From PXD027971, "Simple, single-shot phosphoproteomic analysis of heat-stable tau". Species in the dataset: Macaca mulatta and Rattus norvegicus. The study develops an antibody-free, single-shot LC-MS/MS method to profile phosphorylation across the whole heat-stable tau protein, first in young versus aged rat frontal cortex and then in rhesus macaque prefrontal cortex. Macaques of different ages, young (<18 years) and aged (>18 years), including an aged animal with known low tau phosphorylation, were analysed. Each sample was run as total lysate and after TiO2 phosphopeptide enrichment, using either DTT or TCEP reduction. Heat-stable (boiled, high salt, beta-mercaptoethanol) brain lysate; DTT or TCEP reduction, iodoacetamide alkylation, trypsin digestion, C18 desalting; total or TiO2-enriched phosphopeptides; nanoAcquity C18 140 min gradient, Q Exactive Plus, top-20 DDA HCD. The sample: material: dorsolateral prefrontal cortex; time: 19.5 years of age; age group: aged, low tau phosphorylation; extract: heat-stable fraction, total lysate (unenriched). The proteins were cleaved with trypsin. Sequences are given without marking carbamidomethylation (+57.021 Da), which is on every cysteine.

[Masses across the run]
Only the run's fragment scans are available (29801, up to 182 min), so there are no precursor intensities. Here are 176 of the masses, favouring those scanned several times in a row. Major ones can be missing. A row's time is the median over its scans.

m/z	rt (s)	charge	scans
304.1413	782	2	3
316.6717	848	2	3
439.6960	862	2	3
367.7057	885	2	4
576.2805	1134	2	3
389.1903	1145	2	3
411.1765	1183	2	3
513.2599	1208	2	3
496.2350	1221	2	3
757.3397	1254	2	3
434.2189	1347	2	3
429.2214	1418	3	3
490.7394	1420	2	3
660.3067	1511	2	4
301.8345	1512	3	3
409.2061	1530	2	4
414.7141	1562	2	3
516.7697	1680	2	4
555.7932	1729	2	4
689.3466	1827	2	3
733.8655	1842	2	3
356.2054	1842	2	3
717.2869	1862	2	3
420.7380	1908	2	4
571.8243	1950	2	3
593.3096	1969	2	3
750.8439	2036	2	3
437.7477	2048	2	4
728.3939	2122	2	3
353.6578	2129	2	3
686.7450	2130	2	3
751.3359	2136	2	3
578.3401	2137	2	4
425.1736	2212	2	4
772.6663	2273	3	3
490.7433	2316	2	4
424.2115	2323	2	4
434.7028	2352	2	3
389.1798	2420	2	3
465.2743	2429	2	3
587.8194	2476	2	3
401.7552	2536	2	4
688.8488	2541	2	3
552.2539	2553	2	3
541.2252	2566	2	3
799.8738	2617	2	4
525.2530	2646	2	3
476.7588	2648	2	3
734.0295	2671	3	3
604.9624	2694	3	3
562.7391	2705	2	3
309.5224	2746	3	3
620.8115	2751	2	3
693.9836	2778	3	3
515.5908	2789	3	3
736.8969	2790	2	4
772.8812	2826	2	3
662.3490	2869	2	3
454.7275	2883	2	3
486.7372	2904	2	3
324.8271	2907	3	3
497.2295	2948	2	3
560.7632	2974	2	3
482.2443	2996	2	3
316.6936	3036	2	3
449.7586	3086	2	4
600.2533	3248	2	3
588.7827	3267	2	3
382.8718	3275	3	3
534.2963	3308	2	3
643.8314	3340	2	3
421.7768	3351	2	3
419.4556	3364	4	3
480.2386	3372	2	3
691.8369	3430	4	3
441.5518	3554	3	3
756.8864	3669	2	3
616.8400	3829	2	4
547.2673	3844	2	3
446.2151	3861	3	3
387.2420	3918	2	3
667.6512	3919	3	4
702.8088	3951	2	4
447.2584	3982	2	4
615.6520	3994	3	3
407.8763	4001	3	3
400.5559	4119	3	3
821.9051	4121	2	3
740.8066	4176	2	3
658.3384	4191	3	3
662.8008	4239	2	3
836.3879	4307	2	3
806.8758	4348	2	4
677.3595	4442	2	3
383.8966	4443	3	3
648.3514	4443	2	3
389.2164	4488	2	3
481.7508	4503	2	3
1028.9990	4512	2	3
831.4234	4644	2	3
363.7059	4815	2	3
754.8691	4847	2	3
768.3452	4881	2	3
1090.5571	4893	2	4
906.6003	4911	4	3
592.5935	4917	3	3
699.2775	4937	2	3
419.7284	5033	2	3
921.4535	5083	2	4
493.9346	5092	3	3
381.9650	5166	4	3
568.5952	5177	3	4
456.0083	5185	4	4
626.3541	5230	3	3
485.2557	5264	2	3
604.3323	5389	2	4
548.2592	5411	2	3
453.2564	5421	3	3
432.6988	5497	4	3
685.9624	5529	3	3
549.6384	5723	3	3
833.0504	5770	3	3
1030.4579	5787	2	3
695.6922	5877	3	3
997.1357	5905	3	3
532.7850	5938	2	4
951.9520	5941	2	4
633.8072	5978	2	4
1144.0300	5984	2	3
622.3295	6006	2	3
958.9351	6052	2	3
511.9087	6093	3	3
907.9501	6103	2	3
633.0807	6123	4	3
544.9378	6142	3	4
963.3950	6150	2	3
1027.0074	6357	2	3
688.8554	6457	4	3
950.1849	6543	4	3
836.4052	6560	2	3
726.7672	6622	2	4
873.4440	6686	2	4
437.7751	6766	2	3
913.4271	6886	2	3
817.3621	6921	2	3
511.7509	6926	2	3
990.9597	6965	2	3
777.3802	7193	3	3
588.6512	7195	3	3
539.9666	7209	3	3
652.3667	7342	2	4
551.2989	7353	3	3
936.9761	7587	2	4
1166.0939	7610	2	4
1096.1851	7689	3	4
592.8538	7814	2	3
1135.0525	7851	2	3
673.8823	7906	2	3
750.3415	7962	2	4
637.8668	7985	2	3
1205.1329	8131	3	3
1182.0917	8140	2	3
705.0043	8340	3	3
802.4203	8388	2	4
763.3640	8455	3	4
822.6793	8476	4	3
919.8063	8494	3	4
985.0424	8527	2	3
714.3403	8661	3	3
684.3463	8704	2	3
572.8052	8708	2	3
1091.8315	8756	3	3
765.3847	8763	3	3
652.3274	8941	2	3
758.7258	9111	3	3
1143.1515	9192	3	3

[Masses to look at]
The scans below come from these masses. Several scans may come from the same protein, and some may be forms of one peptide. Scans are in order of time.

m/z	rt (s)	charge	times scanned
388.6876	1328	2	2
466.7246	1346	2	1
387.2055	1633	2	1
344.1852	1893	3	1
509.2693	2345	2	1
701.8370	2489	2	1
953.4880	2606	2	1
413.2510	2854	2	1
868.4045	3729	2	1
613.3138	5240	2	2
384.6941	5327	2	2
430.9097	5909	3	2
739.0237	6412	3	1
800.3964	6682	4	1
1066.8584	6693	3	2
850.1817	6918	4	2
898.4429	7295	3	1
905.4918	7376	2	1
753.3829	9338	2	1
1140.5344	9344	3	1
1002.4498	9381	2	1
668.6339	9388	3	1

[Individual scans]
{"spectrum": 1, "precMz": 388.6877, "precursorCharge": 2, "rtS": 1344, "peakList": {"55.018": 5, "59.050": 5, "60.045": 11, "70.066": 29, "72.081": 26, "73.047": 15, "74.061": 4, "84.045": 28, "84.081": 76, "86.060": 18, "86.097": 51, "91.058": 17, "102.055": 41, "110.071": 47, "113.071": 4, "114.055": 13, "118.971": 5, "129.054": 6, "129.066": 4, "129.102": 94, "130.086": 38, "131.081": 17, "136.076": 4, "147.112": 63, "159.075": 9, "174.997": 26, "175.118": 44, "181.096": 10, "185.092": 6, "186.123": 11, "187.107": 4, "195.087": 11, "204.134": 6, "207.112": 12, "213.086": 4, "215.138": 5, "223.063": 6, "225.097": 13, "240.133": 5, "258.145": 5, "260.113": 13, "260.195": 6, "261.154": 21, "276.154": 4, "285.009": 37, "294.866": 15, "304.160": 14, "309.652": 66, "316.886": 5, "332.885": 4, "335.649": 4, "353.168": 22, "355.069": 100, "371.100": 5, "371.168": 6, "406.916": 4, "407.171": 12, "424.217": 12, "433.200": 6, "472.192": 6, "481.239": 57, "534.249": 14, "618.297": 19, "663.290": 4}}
Peak labels: 147.112 is y1, 204.134 is y2, 261.154 is y3, 424.217 is y4, 481.239 is y5, 618.297 is y6, 309.652 is y6²⁺, 353.168 is y7²⁺, 159.075 is b2, 129.102 is y1-H2O, 130.086 is y1-NH3, 186.123 is y2-H2O, 187.107 is y2-NH3, 131.081 is a2, 60.045 is imm. S, 84.081 is imm. K-NH3, 110.071 is imm. H, 136.076 is imm. Y
First choice: ASHGYGGK
Est. probability: 0.99
Next best: nothing close
Protein: Src substrate cortactin (CTTN, A0A1D5RDP4)

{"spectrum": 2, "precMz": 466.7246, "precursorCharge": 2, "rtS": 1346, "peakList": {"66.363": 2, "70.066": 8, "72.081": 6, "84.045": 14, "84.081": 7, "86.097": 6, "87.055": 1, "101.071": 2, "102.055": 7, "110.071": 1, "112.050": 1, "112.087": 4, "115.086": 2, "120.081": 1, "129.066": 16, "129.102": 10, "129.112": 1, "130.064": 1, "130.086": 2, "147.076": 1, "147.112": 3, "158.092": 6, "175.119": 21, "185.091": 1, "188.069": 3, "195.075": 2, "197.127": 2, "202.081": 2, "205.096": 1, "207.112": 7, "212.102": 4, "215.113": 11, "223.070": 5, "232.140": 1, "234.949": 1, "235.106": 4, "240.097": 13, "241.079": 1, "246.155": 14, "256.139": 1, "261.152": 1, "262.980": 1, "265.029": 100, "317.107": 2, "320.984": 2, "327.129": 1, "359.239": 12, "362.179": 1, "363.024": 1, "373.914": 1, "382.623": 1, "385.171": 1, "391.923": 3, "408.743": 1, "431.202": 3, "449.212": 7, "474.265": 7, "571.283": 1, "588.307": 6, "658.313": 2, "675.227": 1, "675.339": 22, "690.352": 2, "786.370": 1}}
Peak labels: 175.119 is y1, 246.155 is y2, 359.239 is y3, 474.265 is y4, 588.307 is y5, 675.339 is y6, 158.092 is y1-NH3, 571.283 is y5-NH3, 658.313 is y6-NH3, 786.370 is y7-NH3, 240.097 is b2-H2O, 241.079 is b2-NH3, 327.129 is b3-H2O, 102.055 is a1, 317.107 is internal SND, 84.045 is imm. E-H2O, 86.097 is imm. L/I, 87.055 is imm. N, 101.071 is imm. Q, 112.087 is imm. R-NH3, 129.112 is imm. R
First choice: EQSNDIAR
Est. probability: 0.99
Next best: nothing close
Protein: Chromobox 5 (CBX5, F7C841)

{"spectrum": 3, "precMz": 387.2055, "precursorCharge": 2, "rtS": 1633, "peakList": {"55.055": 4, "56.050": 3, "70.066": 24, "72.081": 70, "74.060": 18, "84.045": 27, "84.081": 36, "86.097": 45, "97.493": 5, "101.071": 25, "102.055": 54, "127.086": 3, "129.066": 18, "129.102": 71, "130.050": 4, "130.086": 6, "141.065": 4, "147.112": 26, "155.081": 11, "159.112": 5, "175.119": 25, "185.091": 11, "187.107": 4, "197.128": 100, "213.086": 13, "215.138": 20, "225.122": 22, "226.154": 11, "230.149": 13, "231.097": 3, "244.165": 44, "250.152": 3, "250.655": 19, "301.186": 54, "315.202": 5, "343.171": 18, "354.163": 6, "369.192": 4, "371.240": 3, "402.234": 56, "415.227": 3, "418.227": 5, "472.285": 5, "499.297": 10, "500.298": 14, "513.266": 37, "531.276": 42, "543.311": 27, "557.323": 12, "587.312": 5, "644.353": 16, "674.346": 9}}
Peak labels: 147.112 is y1, 244.165 is y2, 301.186 is y3, 402.234 is y4, 531.276 is y5, 644.353 is y6, 129.102 is y1-H2O, 130.086 is y1-NH3, 226.154 is y2-H2O, 513.266 is y5-H2O, 225.122 is b2-H2O, 354.163 is b3-H2O, 102.055 is a1, 215.138 is a2, 127.086 is internal GP-CO, 155.081 is internal GP, 213.086 is internal ET-H2O, 231.097 is internal ET, 70.066 is imm. P, 74.060 is imm. T, 84.045 is imm. E-H2O, 84.081 is imm. K-NH3, 86.097 is imm. L/I
First choice: ELETGPK
Est. probability: 0.99
Next best: nothing close
Protein: Src substrate cortactin (CTTN, A0A1D5RDP4)

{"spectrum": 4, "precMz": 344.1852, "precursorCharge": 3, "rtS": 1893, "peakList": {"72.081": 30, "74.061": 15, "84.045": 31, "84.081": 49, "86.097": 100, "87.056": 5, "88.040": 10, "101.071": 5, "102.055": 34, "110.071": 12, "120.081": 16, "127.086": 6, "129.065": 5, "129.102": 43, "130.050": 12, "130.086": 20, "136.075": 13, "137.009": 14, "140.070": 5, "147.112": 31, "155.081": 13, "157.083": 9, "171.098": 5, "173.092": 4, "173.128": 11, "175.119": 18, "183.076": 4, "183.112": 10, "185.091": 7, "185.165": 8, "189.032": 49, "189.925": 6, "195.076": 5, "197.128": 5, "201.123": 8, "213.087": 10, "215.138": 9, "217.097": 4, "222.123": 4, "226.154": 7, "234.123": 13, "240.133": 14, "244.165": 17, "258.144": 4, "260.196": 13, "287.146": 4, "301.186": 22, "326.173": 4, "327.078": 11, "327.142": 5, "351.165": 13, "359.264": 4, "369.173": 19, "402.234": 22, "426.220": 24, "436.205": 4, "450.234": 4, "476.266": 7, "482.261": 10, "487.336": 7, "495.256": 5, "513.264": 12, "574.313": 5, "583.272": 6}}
Relative to scan 3, the neutral mass is about 257.14 Da heavier. Shared peaks include that scan's y1, y2, y3 and y4.
Peak labels: 147.112 is y1, 74.061 is y1²⁺, 244.165 is y2, 301.186 is y3, 402.234 is y4, 258.144 is b2, 129.102 is y1-H2O, 130.086 is y1-NH3, 226.154 is y2-H2O, 513.264 is y5-H2O, 240.133 is b2-H2O, 369.173 is b3-H2O, 185.091 is b3-H2O²⁺, 482.261 is b4-H2O, 102.055 is a1, 84.045 is imm. E-H2O, 84.081 is imm. K-NH3, 86.097 is imm. L/I
First choice: EKELETGPK
Est. probability: 0.99
Next best: nothing close
Protein: Src substrate cortactin (CTTN, A0A1D5RDP4)

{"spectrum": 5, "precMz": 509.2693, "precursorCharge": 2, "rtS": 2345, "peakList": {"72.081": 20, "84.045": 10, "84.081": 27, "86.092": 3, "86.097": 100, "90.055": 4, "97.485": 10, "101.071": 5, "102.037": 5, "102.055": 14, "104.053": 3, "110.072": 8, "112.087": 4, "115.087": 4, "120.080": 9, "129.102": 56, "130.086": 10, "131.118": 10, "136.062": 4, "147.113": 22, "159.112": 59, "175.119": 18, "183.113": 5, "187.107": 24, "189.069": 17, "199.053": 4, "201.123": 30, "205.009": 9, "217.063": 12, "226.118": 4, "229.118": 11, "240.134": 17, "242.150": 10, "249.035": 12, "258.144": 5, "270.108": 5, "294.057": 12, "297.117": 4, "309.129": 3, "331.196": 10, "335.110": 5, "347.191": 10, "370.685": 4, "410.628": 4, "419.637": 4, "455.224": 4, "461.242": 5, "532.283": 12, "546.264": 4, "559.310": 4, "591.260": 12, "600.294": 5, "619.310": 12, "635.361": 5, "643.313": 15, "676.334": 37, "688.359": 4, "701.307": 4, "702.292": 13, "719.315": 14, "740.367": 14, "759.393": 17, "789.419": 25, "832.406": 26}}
Peak labels: 175.119 is y1, 461.242 is y5, 532.283 is y6, 619.310 is y7, 676.334 is y8, 789.419 is y9, 229.118 is b2, 102.055 is a1, 201.123 is a2, 240.134 is internal LGS-H2O, 258.144 is internal LGS, 72.081 is imm. V, 84.045 is imm. E-H2O, 86.097 is imm. L/I, 112.087 is imm. R-NH3
First choice: EVLGSAASGAR
Est. probability: 0.99
Next best: nothing close
Protein: Calcium-dependent secretion activator 1 (Cadps, Q62717, Rattus norvegicus)
Likely interfering peptide: SVLQEDAEK, 2+, precursor 509.76. Ions: 147.113 is y1, 187.107 is b2, 347.191 is y3, 591.260 is y5, 719.315 is y6, 832.406 is y7

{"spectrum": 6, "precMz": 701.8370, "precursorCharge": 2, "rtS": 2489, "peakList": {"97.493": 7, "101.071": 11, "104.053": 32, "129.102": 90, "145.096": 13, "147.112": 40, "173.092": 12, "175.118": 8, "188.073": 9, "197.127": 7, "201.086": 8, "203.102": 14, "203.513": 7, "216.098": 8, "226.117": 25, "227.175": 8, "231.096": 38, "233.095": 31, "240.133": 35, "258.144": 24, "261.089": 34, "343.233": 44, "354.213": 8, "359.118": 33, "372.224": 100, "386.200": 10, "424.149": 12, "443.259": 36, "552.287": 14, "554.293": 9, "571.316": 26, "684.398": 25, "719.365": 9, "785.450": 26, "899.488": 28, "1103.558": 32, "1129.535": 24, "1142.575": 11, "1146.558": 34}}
Peak labels: 147.112 is y1, 372.224 is y3, 443.259 is y4, 571.316 is y5, 684.398 is y6, 785.450 is y7, 899.488 is y8, 1142.575 is y10, 261.089 is b2, 129.102 is y1-H2O, 258.144 is y2-NH3, 354.213 is y3-H2O, 554.293 is y5-NH3, 233.095 is a2, 216.098 is internal NT, 226.117 is internal PQ, 101.071 is imm. Q, 104.053 is imm. M
First choice: MEDQNTIQAPQK
Est. probability: 0.99
Next best: nothing close
Protein: WASH complex subunit FAM21A (FAM21A, H9Z8S6)

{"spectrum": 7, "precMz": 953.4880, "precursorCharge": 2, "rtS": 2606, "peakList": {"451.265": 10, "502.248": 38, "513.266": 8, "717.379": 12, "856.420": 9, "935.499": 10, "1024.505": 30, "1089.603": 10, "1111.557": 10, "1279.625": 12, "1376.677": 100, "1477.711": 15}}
Peak labels: 856.420 is y7, 1024.505 is y9, 1111.557 is y10, 1279.625 is y12, 1376.677 is y13, 1477.711 is y14, 513.266 is b5-NH3
First choice: AKTQTPPASPAPQPTEER
Est. probability: 0.90
Next best: nothing close
Protein: Src substrate cortactin (CTTN, A0A1D5RDP4)

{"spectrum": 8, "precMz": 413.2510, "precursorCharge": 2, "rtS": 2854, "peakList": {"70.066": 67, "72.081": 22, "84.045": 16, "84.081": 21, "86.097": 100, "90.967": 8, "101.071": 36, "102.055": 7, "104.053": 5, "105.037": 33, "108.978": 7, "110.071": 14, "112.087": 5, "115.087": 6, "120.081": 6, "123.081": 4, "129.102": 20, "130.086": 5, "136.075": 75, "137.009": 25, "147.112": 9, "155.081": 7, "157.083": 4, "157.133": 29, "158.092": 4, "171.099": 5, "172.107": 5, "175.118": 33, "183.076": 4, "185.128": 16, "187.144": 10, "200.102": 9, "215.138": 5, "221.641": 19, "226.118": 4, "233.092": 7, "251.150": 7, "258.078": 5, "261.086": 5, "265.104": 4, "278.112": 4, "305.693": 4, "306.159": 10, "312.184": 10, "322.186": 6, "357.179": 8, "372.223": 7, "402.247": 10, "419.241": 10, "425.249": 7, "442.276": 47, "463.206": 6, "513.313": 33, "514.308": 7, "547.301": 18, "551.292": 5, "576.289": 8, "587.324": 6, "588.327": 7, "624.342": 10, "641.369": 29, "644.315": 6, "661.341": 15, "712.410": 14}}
Peak labels: 175.118 is y1, 442.276 is y4, 221.641 is y4²⁺, 513.313 is y5, 641.369 is y6, 712.410 is y7, 185.128 is b2, 158.092 is y1-NH3, 425.249 is y4-NH3, 624.342 is y6-NH3, 157.133 is a2, 155.081 is internal PG, 172.107 is internal AQ-CO, 200.102 is internal AQ, 226.118 is internal APG, 70.066 is imm. P, 84.045 is imm. Q-NH3, 86.097 is imm. L/I, 101.071 is imm. Q, 112.087 is imm. R-NH3
First choice: LAQAPGLR
Est. probability: 0.99
Next best: nothing close
Protein: Cadherin EGF LAG seven-pass G-type receptor 2 (CELSR2, F6SGH4)

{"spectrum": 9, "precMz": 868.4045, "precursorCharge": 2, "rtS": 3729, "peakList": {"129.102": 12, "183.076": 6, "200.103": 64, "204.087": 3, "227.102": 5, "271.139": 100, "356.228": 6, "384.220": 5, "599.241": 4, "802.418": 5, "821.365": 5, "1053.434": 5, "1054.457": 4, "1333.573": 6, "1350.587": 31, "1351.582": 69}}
Peak labels: 821.365 is y7, 1053.434 is y9, 1350.587 is y12, 200.103 is b2, 271.139 is b3, 384.220 is b4, 129.102 is y1-H2O, 1333.573 is y12-NH3, 183.076 is b2-NH3, 356.228 is a4, 227.102 is internal PE, 1351.582 is y12 isotope
First choice: AQALPEATMSQTDENK picked at isotope +2
Est. probability: 0.90
Next best: nothing close
Protein: WASH complex subunit FAM21A (FAM21A, H9Z8S6)

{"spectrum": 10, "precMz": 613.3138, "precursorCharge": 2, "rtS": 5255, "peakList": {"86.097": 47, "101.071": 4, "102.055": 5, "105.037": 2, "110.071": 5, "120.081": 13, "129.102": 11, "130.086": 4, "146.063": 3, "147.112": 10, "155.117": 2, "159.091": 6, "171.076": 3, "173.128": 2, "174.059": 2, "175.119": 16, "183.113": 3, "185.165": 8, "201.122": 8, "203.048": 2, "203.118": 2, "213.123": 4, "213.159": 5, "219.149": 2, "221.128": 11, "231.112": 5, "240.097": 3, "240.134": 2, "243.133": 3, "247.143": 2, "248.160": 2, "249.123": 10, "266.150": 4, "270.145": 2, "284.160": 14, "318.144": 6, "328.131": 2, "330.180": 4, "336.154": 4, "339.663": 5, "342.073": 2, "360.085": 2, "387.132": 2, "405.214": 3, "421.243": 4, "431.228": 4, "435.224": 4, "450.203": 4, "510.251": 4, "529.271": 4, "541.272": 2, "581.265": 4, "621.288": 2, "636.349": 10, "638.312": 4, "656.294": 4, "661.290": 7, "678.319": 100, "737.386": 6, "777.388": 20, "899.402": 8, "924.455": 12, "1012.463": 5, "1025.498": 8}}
Peak labels: 175.119 is y1, 581.265 is y4, 678.319 is y5, 339.663 is y5²⁺, 777.388 is y6, 924.455 is y7, 1025.498 is y8, 201.122 is b2, 661.290 is y5-NH3, 183.113 is b2-H2O, 284.160 is b3-H2O, 431.228 is b4-H2O, 173.128 is a2, 219.149 is internal FV-CO, 221.128 is internal TF-CO, 231.112 is internal TF-H2O, 247.143 is internal FV, 249.123 is internal TF, 318.144 is internal STF-H2O, 336.154 is internal STF, 435.224 is internal STFV, 86.097 is imm. L/I, 101.071 is imm. Q, 120.081 is imm. F
First choice: LSTFVPYQDR
Est. probability: 0.99
Next best: nothing close
Protein: Cadherin domain-containing protein (EGK_16962, G7MVC1)

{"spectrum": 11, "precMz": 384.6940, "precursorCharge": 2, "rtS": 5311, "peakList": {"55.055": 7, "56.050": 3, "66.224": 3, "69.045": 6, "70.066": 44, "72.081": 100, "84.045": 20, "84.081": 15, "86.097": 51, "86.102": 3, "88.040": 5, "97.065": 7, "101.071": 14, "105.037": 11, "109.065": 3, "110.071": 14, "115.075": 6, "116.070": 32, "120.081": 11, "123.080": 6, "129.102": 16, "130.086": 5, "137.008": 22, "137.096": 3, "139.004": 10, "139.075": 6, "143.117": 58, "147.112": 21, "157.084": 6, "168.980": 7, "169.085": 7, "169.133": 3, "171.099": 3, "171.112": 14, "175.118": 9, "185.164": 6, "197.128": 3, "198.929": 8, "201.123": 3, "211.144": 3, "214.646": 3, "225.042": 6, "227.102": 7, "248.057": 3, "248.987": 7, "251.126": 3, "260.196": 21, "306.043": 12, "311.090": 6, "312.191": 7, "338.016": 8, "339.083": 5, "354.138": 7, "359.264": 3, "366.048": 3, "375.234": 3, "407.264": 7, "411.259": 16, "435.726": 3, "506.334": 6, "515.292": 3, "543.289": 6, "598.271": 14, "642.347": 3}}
Peak labels: -
First choice: none found

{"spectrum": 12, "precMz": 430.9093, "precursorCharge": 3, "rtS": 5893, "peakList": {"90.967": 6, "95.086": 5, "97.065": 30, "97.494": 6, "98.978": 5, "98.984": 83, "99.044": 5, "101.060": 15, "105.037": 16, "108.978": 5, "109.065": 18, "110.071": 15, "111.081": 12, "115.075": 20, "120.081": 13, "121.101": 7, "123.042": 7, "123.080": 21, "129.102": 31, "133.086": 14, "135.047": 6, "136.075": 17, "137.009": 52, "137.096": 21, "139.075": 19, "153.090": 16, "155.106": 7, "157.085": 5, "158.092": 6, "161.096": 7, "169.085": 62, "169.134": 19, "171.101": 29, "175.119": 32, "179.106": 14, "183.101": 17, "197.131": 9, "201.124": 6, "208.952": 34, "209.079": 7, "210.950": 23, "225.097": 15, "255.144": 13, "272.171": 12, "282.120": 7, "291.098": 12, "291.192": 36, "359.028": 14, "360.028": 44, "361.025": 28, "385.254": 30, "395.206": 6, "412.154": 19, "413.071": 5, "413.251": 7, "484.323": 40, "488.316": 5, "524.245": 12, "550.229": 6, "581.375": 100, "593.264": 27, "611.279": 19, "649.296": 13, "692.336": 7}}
Peak labels: 175.119 is y1, 272.171 is y2, 385.254 is y3, 484.323 is y4, 581.375 is y5, 291.192 is y5²⁺, 225.097 is b2, 282.120 is b3, 395.206 is b4, 524.245 is b5, 611.279 is b6, 158.092 is y1-NH3, 255.144 is y2-NH3, 593.264 is b6-H2O, 692.336 is b7-H2O, 110.071 is imm. H
First choice: SHGLESVPVLPR
Est. probability: 0.99
Next best: nothing close
Protein: WASH complex subunit FAM21A (FAM21A, H9Z8S6)

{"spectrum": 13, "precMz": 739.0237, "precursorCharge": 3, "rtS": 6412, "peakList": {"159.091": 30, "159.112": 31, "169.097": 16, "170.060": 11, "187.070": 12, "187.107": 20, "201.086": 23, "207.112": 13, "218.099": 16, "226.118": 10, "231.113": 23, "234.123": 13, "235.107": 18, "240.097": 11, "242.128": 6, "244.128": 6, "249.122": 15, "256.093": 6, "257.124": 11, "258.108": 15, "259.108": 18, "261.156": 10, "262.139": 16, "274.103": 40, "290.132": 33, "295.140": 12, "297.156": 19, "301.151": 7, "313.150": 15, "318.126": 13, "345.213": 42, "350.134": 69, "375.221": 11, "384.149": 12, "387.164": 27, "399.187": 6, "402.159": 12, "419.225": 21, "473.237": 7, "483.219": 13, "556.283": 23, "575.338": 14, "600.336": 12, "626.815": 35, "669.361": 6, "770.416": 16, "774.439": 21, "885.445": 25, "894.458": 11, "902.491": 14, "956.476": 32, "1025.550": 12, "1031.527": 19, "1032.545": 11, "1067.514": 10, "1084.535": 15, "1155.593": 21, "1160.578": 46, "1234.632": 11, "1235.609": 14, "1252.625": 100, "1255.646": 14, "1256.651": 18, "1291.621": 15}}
Peak labels: 261.156 is y2, 419.225 is y4, 556.283 is y5, 669.361 is y6, 770.416 is y7, 885.445 is y8, 956.476 is y9, 1084.535 is y10, 1252.625 is y12, 626.815 is y12²⁺, 274.103 is b3, 402.159 is b5, 244.128 is y2-NH3, 1067.514 is y10-NH3, 1234.632 is y12-H2O, 1235.609 is y12-NH3, 256.093 is b3-H2O, 384.149 is b5-H2O, 483.219 is b6-H2O, 240.097 is internal GEA-H2O, 258.108 is internal GEA, 297.156 is internal PAQ, 350.134 is internal SFD, 473.237 is internal FDLP
First choice: SGEAGVSFDLPAQADTLHSANK
Est. probability: 0.99
Next best: nothing close
Protein: WASH complex subunit FAM21A (FAM21A, H9Z8S6)
Likely interfering peptide: WMEEQAQSLIDK, 2+, precursor 739.35. Ions: 262.139 is y2, 318.126 is b2, 375.221 is y3, 575.338 is y5, 902.491 is y8, 1031.527 is y9, 1160.578 is y10, 1291.621 is y11

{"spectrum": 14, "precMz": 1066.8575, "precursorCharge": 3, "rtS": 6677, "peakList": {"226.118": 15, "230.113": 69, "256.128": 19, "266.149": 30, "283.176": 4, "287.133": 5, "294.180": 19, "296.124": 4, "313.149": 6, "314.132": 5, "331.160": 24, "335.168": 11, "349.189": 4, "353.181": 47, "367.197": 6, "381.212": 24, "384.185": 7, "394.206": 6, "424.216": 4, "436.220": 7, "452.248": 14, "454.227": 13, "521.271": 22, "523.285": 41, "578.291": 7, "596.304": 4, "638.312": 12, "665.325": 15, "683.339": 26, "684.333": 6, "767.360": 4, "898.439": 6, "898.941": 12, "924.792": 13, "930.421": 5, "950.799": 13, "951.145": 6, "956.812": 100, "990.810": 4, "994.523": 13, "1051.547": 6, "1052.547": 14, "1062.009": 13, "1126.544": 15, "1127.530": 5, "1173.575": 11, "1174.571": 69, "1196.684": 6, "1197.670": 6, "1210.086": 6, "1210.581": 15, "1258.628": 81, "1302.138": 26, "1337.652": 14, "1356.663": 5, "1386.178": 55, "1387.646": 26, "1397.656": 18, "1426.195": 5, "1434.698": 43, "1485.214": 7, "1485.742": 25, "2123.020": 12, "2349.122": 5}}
Peak labels: 294.180 is y2, 381.212 is y3, 452.248 is y4, 523.285 is y5, 638.312 is y6, 767.360 is y7, 384.185 is y7²⁺, 930.421 is y8, 1126.544 is y10, 1397.656 is y13, 898.439 is y16²⁺, 2123.020 is y19, 1062.009 is y19²⁺, 1174.571 is y21²⁺, 1210.086 is y22²⁺, 1258.628 is y23²⁺, 1302.138 is y24²⁺, 1337.652 is y25²⁺, 1386.178 is y26²⁺, 1434.698 is y27²⁺, 1485.214 is y28²⁺, 230.113 is b2, 331.160 is b3, 596.304 is b6, 683.339 is b7, 1173.575 is b12, 1426.195 is y27-NH3²⁺, 313.149 is b3-H2O, 314.132 is b3-NH3, 578.291 is b6-H2O, 665.325 is b7-H2O, 226.118 is internal PQ, 256.128 is internal PAS, 266.149 is internal PPA, 353.181 is internal PPAS, 367.197 is internal TPPA, 394.206 is internal PAPQ, 424.216 is internal QTPP, 521.271 is internal PPASPA, 898.941 is y16²⁺ isotope, 1210.581 is y22²⁺ isotope
First choice: TQTPPASPAPQPTEERLPSSPVYEDAASFK
Est. probability: 0.99
Next best: nothing close
Protein: Src substrate cortactin (CTTN, A0A1D5RDP4)

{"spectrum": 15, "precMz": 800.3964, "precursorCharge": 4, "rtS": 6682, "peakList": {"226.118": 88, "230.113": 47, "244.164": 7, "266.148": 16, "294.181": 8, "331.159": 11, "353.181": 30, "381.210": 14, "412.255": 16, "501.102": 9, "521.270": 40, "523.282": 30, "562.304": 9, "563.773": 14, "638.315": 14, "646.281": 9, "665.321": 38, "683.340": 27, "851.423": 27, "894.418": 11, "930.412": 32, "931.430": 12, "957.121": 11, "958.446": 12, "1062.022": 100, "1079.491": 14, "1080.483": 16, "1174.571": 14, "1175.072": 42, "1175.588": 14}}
The same neutral mass as scan 14, at another charge and at about the same time. The peaks in common include that scan's b7, y2, y3, y5, y6, y8, y19²⁺ and y21²⁺.
Peak labels: 294.181 is y2, 381.210 is y3, 523.282 is y5, 638.315 is y6, 930.412 is y8, 563.773 is y10²⁺, 1062.022 is y19²⁺, 1174.571 is y21²⁺, 230.113 is b2, 331.159 is b3, 683.340 is b7, 851.423 is b9, 665.321 is b7-H2O, 226.118 is internal PQ, 266.148 is internal PPA, 353.181 is internal PPAS, 521.270 is internal PPASPA
First choice: TQTPPASPAPQPTEERLPSSPVYEDAASFK
Est. probability: 0.90
Next best: nothing close
Protein: Src substrate cortactin (CTTN, A0A1D5RDP4)

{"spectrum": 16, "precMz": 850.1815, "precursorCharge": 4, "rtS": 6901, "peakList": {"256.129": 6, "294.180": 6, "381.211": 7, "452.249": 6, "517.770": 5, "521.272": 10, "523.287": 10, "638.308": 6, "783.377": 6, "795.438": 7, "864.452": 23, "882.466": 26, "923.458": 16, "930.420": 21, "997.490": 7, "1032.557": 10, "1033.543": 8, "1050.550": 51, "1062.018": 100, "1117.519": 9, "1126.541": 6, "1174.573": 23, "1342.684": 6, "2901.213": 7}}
Against scan 15, the neutral mass is about 199.14 Da heavier. Shared peaks include scan 15's y2, y3, y5, y6, y8, y19²⁺ and y21²⁺. Moved by the same mass: scan 15's b7 to 882.466 (b9 here), b9 to 1050.550 (b11 here).
Peak labels: 294.180 is y2, 381.211 is y3, 452.249 is y4, 523.287 is y5, 638.308 is y6, 930.420 is y8, 1126.541 is y10, 1062.018 is y19²⁺, 1174.573 is y21²⁺, 783.377 is y21³⁺, 795.438 is b8, 882.466 is b9, 1050.550 is b11, 1117.519 is y20-NH3²⁺, 864.452 is b9-H2O, 1032.557 is b11-H2O, 256.129 is internal PAS, 521.272 is internal PPASPA
First choice: AKTQTPPASPAPQPTEERLPSSPVYEDAASFK
Est. probability: 0.90
Next best: nothing close
Protein: Src substrate cortactin (CTTN, A0A1D5RDP4)

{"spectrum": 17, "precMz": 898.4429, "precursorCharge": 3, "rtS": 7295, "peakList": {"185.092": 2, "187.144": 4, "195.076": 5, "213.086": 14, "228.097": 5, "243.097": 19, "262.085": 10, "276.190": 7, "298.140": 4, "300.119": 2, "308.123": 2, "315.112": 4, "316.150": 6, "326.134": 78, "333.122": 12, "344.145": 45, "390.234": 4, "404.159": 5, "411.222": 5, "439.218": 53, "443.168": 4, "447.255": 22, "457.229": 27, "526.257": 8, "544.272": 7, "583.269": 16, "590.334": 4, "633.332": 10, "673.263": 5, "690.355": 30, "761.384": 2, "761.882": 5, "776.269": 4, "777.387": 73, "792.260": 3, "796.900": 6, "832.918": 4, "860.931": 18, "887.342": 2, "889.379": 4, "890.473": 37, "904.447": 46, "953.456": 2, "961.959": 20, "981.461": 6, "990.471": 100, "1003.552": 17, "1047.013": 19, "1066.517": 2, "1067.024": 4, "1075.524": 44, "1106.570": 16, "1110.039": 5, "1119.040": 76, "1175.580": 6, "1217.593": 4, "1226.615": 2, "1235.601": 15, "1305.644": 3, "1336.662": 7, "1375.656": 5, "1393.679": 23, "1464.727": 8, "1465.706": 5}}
Peak labels: 590.334 is y5, 526.257 is y10²⁺, 1464.727 is y15, 761.384 is y16²⁺, 796.900 is y17²⁺, 860.931 is y19²⁺, 904.447 is y20²⁺, 961.959 is y21²⁺, 990.471 is y22²⁺, 1047.013 is y23²⁺, 1075.524 is y24²⁺, 1119.040 is y25²⁺, 1175.580 is y26²⁺, 243.097 is b2, 344.145 is b3, 457.229 is b4, 1305.644 is y13-NH3, 981.461 is y22-H2O²⁺, 1066.517 is y24-H2O²⁺, 1110.039 is y25-H2O²⁺, 1217.593 is y27-NH3²⁺, 326.134 is b3-H2O, 439.218 is b4-H2O, 583.269 is b6-H2O, 316.150 is a3, 1067.024 is y24-H2O²⁺ isotope
First choice: (+42.01)-AETLSGLGDSGAAGAAALSSASSETGTRR
Est. probability: 0.90
Next best: nothing close
Protein: Scaffold attachment factor B1 isoform 2 (H9FY80)

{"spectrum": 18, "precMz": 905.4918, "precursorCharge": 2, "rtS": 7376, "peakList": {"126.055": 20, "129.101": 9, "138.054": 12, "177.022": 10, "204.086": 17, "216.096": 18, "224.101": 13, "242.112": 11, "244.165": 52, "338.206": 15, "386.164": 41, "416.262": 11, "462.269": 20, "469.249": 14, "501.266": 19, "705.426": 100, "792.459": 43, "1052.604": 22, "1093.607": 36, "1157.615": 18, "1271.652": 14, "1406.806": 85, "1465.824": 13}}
Peak labels: 244.165 is y2, 705.426 is y7, 792.459 is y8, 1052.604 is y10, 1406.806 is y14, 216.096 is b2, 129.101 is y1-H2O, 386.164 is b4-H2O, 224.101 is internal PGS-H2O, 242.112 is internal PGS, 462.269 is internal PPAPV
First choice: QSSTPGSLFLSPPAPVPK
Est. probability: 0.90
Next best: nothing close
Protein: non-specific serine/threonine protein kinase (WNK1, I0FUC0)

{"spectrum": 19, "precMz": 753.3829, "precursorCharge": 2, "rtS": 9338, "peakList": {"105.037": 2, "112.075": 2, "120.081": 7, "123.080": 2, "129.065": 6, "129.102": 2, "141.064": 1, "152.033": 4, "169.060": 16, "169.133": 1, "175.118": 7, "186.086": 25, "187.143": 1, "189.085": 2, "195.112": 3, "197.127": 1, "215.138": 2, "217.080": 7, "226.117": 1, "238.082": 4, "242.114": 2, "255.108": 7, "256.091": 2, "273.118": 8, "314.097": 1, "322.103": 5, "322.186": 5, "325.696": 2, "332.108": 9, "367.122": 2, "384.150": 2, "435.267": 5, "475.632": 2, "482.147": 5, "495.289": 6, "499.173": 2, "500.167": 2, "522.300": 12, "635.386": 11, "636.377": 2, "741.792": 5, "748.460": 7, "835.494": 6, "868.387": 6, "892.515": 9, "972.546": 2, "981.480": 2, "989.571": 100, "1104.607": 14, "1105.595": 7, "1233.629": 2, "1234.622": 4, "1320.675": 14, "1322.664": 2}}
Peak labels: 175.118 is y1, 322.186 is y2, 435.267 is y3, 522.300 is y4, 635.386 is y5, 748.460 is y6, 835.494 is y7, 892.515 is y8, 989.571 is y9, 495.289 is y9²⁺, 1104.607 is y10, 1233.629 is y11, 1320.675 is y12, 186.086 is b2, 273.118 is b3, 972.546 is y9-NH3, 169.060 is b2-NH3, 255.108 is b3-H2O, 256.091 is b3-NH3, 384.150 is b4-H2O, 499.173 is b5-H2O, 500.167 is b5-NH3, 189.085 is internal SE-CO, 217.080 is internal SE, 242.114 is internal PGS, 314.097 is internal SED-H2O, 332.108 is internal SED, 120.081 is imm. F
First choice: GQSEDPGSLLSLFR
Est. probability: 0.99
Next best: nothing close
Protein: Amino acid transporter heavy chain SLC3A2 (SLC3A2, F6W941)

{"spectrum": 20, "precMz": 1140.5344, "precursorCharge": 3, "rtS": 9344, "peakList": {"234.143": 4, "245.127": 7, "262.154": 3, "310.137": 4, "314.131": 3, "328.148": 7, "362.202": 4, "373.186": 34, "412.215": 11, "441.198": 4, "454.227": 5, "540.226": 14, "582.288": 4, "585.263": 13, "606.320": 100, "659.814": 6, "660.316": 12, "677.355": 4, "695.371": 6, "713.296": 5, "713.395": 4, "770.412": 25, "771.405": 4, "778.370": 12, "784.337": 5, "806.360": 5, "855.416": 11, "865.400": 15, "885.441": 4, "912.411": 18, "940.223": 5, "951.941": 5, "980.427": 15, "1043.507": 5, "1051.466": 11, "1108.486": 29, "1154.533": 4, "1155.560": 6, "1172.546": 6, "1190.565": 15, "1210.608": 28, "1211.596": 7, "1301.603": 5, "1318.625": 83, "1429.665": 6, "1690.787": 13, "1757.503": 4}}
Peak labels: 234.143 is y2, 362.202 is y3, 606.320 is y5, 778.370 is y7, 865.400 is y8, 980.427 is y9, 1051.466 is y10, 1108.486 is y11, 1318.625 is y13, 659.814 is y13²⁺, 1690.787 is y16, 951.941 is y18²⁺, 1043.507 is b11, 1190.565 is b12, 1301.603 is y13-NH3, 1429.665 is y14-NH3, 454.227 is b5-H2O, 582.288 is b6-H2O, 695.371 is b7-H2O, 1172.546 is b12-H2O, 245.127 is internal FP, 310.137 is internal PDP, 314.131 is internal TPD, 328.148 is internal PET, 373.186 is internal PFQ, 412.215 is internal PVSQ, 540.226 is internal PETPD, 585.263 is internal PDPFQ
First choice: STPVSQLGSADFPETPDPFQPLGADSGDPFQSK
Est. probability: 0.90
Next best: nothing close
Protein: Epidermal growth factor receptor substrate 15-like 1 (EPS15L1, F6SR49)

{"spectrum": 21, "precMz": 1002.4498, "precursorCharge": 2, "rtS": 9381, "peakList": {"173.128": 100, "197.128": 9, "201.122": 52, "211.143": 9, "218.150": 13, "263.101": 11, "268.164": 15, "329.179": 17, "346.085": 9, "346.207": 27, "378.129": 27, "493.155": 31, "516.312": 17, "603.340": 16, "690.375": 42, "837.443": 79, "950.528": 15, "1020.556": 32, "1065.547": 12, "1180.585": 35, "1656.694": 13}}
Peak labels: 218.150 is y2, 346.207 is y3, 516.312 is y5, 603.340 is y6, 690.375 is y7, 837.443 is y8, 950.528 is y9, 1065.547 is y10, 1180.585 is y11, 1656.694 is y15, 201.122 is b2, 329.179 is y3-NH3, 173.128 is a2, 263.101 is internal FD, 346.085 is internal DDD, 378.129 is internal FDD, 493.155 is internal FDDD
First choice: SIFDDDMDDIFSSGIQAK
Est. probability: 0.99
Next best: nothing close
Protein: WASH complex subunit FAM21A (FAM21A, H9Z8S6)

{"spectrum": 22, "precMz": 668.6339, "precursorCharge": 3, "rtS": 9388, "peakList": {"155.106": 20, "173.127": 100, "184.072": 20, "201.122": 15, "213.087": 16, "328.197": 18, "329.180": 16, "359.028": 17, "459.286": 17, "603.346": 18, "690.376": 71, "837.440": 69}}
Same neutral mass as scan 21, in a different charge state and at about the same time. The peaks in common include that scan's b2, y6, y7 and y8.
Peak labels: 459.286 is y4, 603.346 is y6, 690.376 is y7, 837.440 is y8, 201.122 is b2, 328.197 is y3-H2O, 329.180 is y3-NH3, 173.127 is a2
First choice: SIFDDDMDDIFSSGIQAK
Est. probability: 0.90
Next best: nothing close
Protein: WASH complex subunit FAM21A (FAM21A, H9Z8S6)

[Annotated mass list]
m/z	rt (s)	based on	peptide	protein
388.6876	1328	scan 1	ASHGYGGK	CTTN
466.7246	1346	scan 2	EQSNDIAR	CBX5
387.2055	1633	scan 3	ELETGPK	CTTN
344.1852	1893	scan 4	EKELETGPK	CTTN
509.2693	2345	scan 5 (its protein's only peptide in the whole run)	EVLGSAASGAR	Cadps (rests on one peptide)
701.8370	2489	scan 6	MEDQNTIQAPQK	FAM21A
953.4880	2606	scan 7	AKTQTPPASPAPQPTEER	CTTN
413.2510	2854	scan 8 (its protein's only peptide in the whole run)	LAQAPGLR	CELSR2 (rests on one peptide)
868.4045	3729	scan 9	AQALPEATMSQTDENK picked at isotope +2	FAM21A
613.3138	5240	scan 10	LSTFVPYQDR	Cadherin domain-containing protein (G7MVC1)
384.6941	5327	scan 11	unknown	-
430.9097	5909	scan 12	SHGLESVPVLPR	FAM21A
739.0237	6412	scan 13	SGEAGVSFDLPAQADTLHSANK	FAM21A
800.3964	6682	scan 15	TQTPPASPAPQPTEERLPSSPVYEDAASFK	CTTN
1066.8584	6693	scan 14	TQTPPASPAPQPTEERLPSSPVYEDAASFK	CTTN
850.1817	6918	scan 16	AKTQTPPASPAPQPTEERLPSSPVYEDAASFK	CTTN
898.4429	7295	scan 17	(+42.01)-AETLSGLGDSGAAGAAALSSASSETGTRR	Scaffold attachment factor B1 isoform 2 (H9FY80)
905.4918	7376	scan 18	QSSTPGSLFLSPPAPVPK	WNK1
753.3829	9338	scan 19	GQSEDPGSLLSLFR	SLC3A2
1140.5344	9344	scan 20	STPVSQLGSADFPETPDPFQPLGADSGDPFQSK	EPS15L1
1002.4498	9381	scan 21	SIFDDDMDDIFSSGIQAK	FAM21A
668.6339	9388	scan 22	SIFDDDMDDIFSSGIQAK	FAM21A

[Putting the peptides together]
- Scans 1, 3, 4, 7, 14, 15 and 16: 6 peptides of Src substrate cortactin (CTTN, A0A1D5RDP4). These scans cover residues 71-87 and 413-444 of its 566 residues.
- Scans 6, 9, 12, 13, 21 and 22: 5 peptides of WASH complex subunit FAM21A (FAM21A, H9Z8S6). These scans cover residues 493-508, 809-820, 994-1027 and 1283-1300 of its 1335 residues.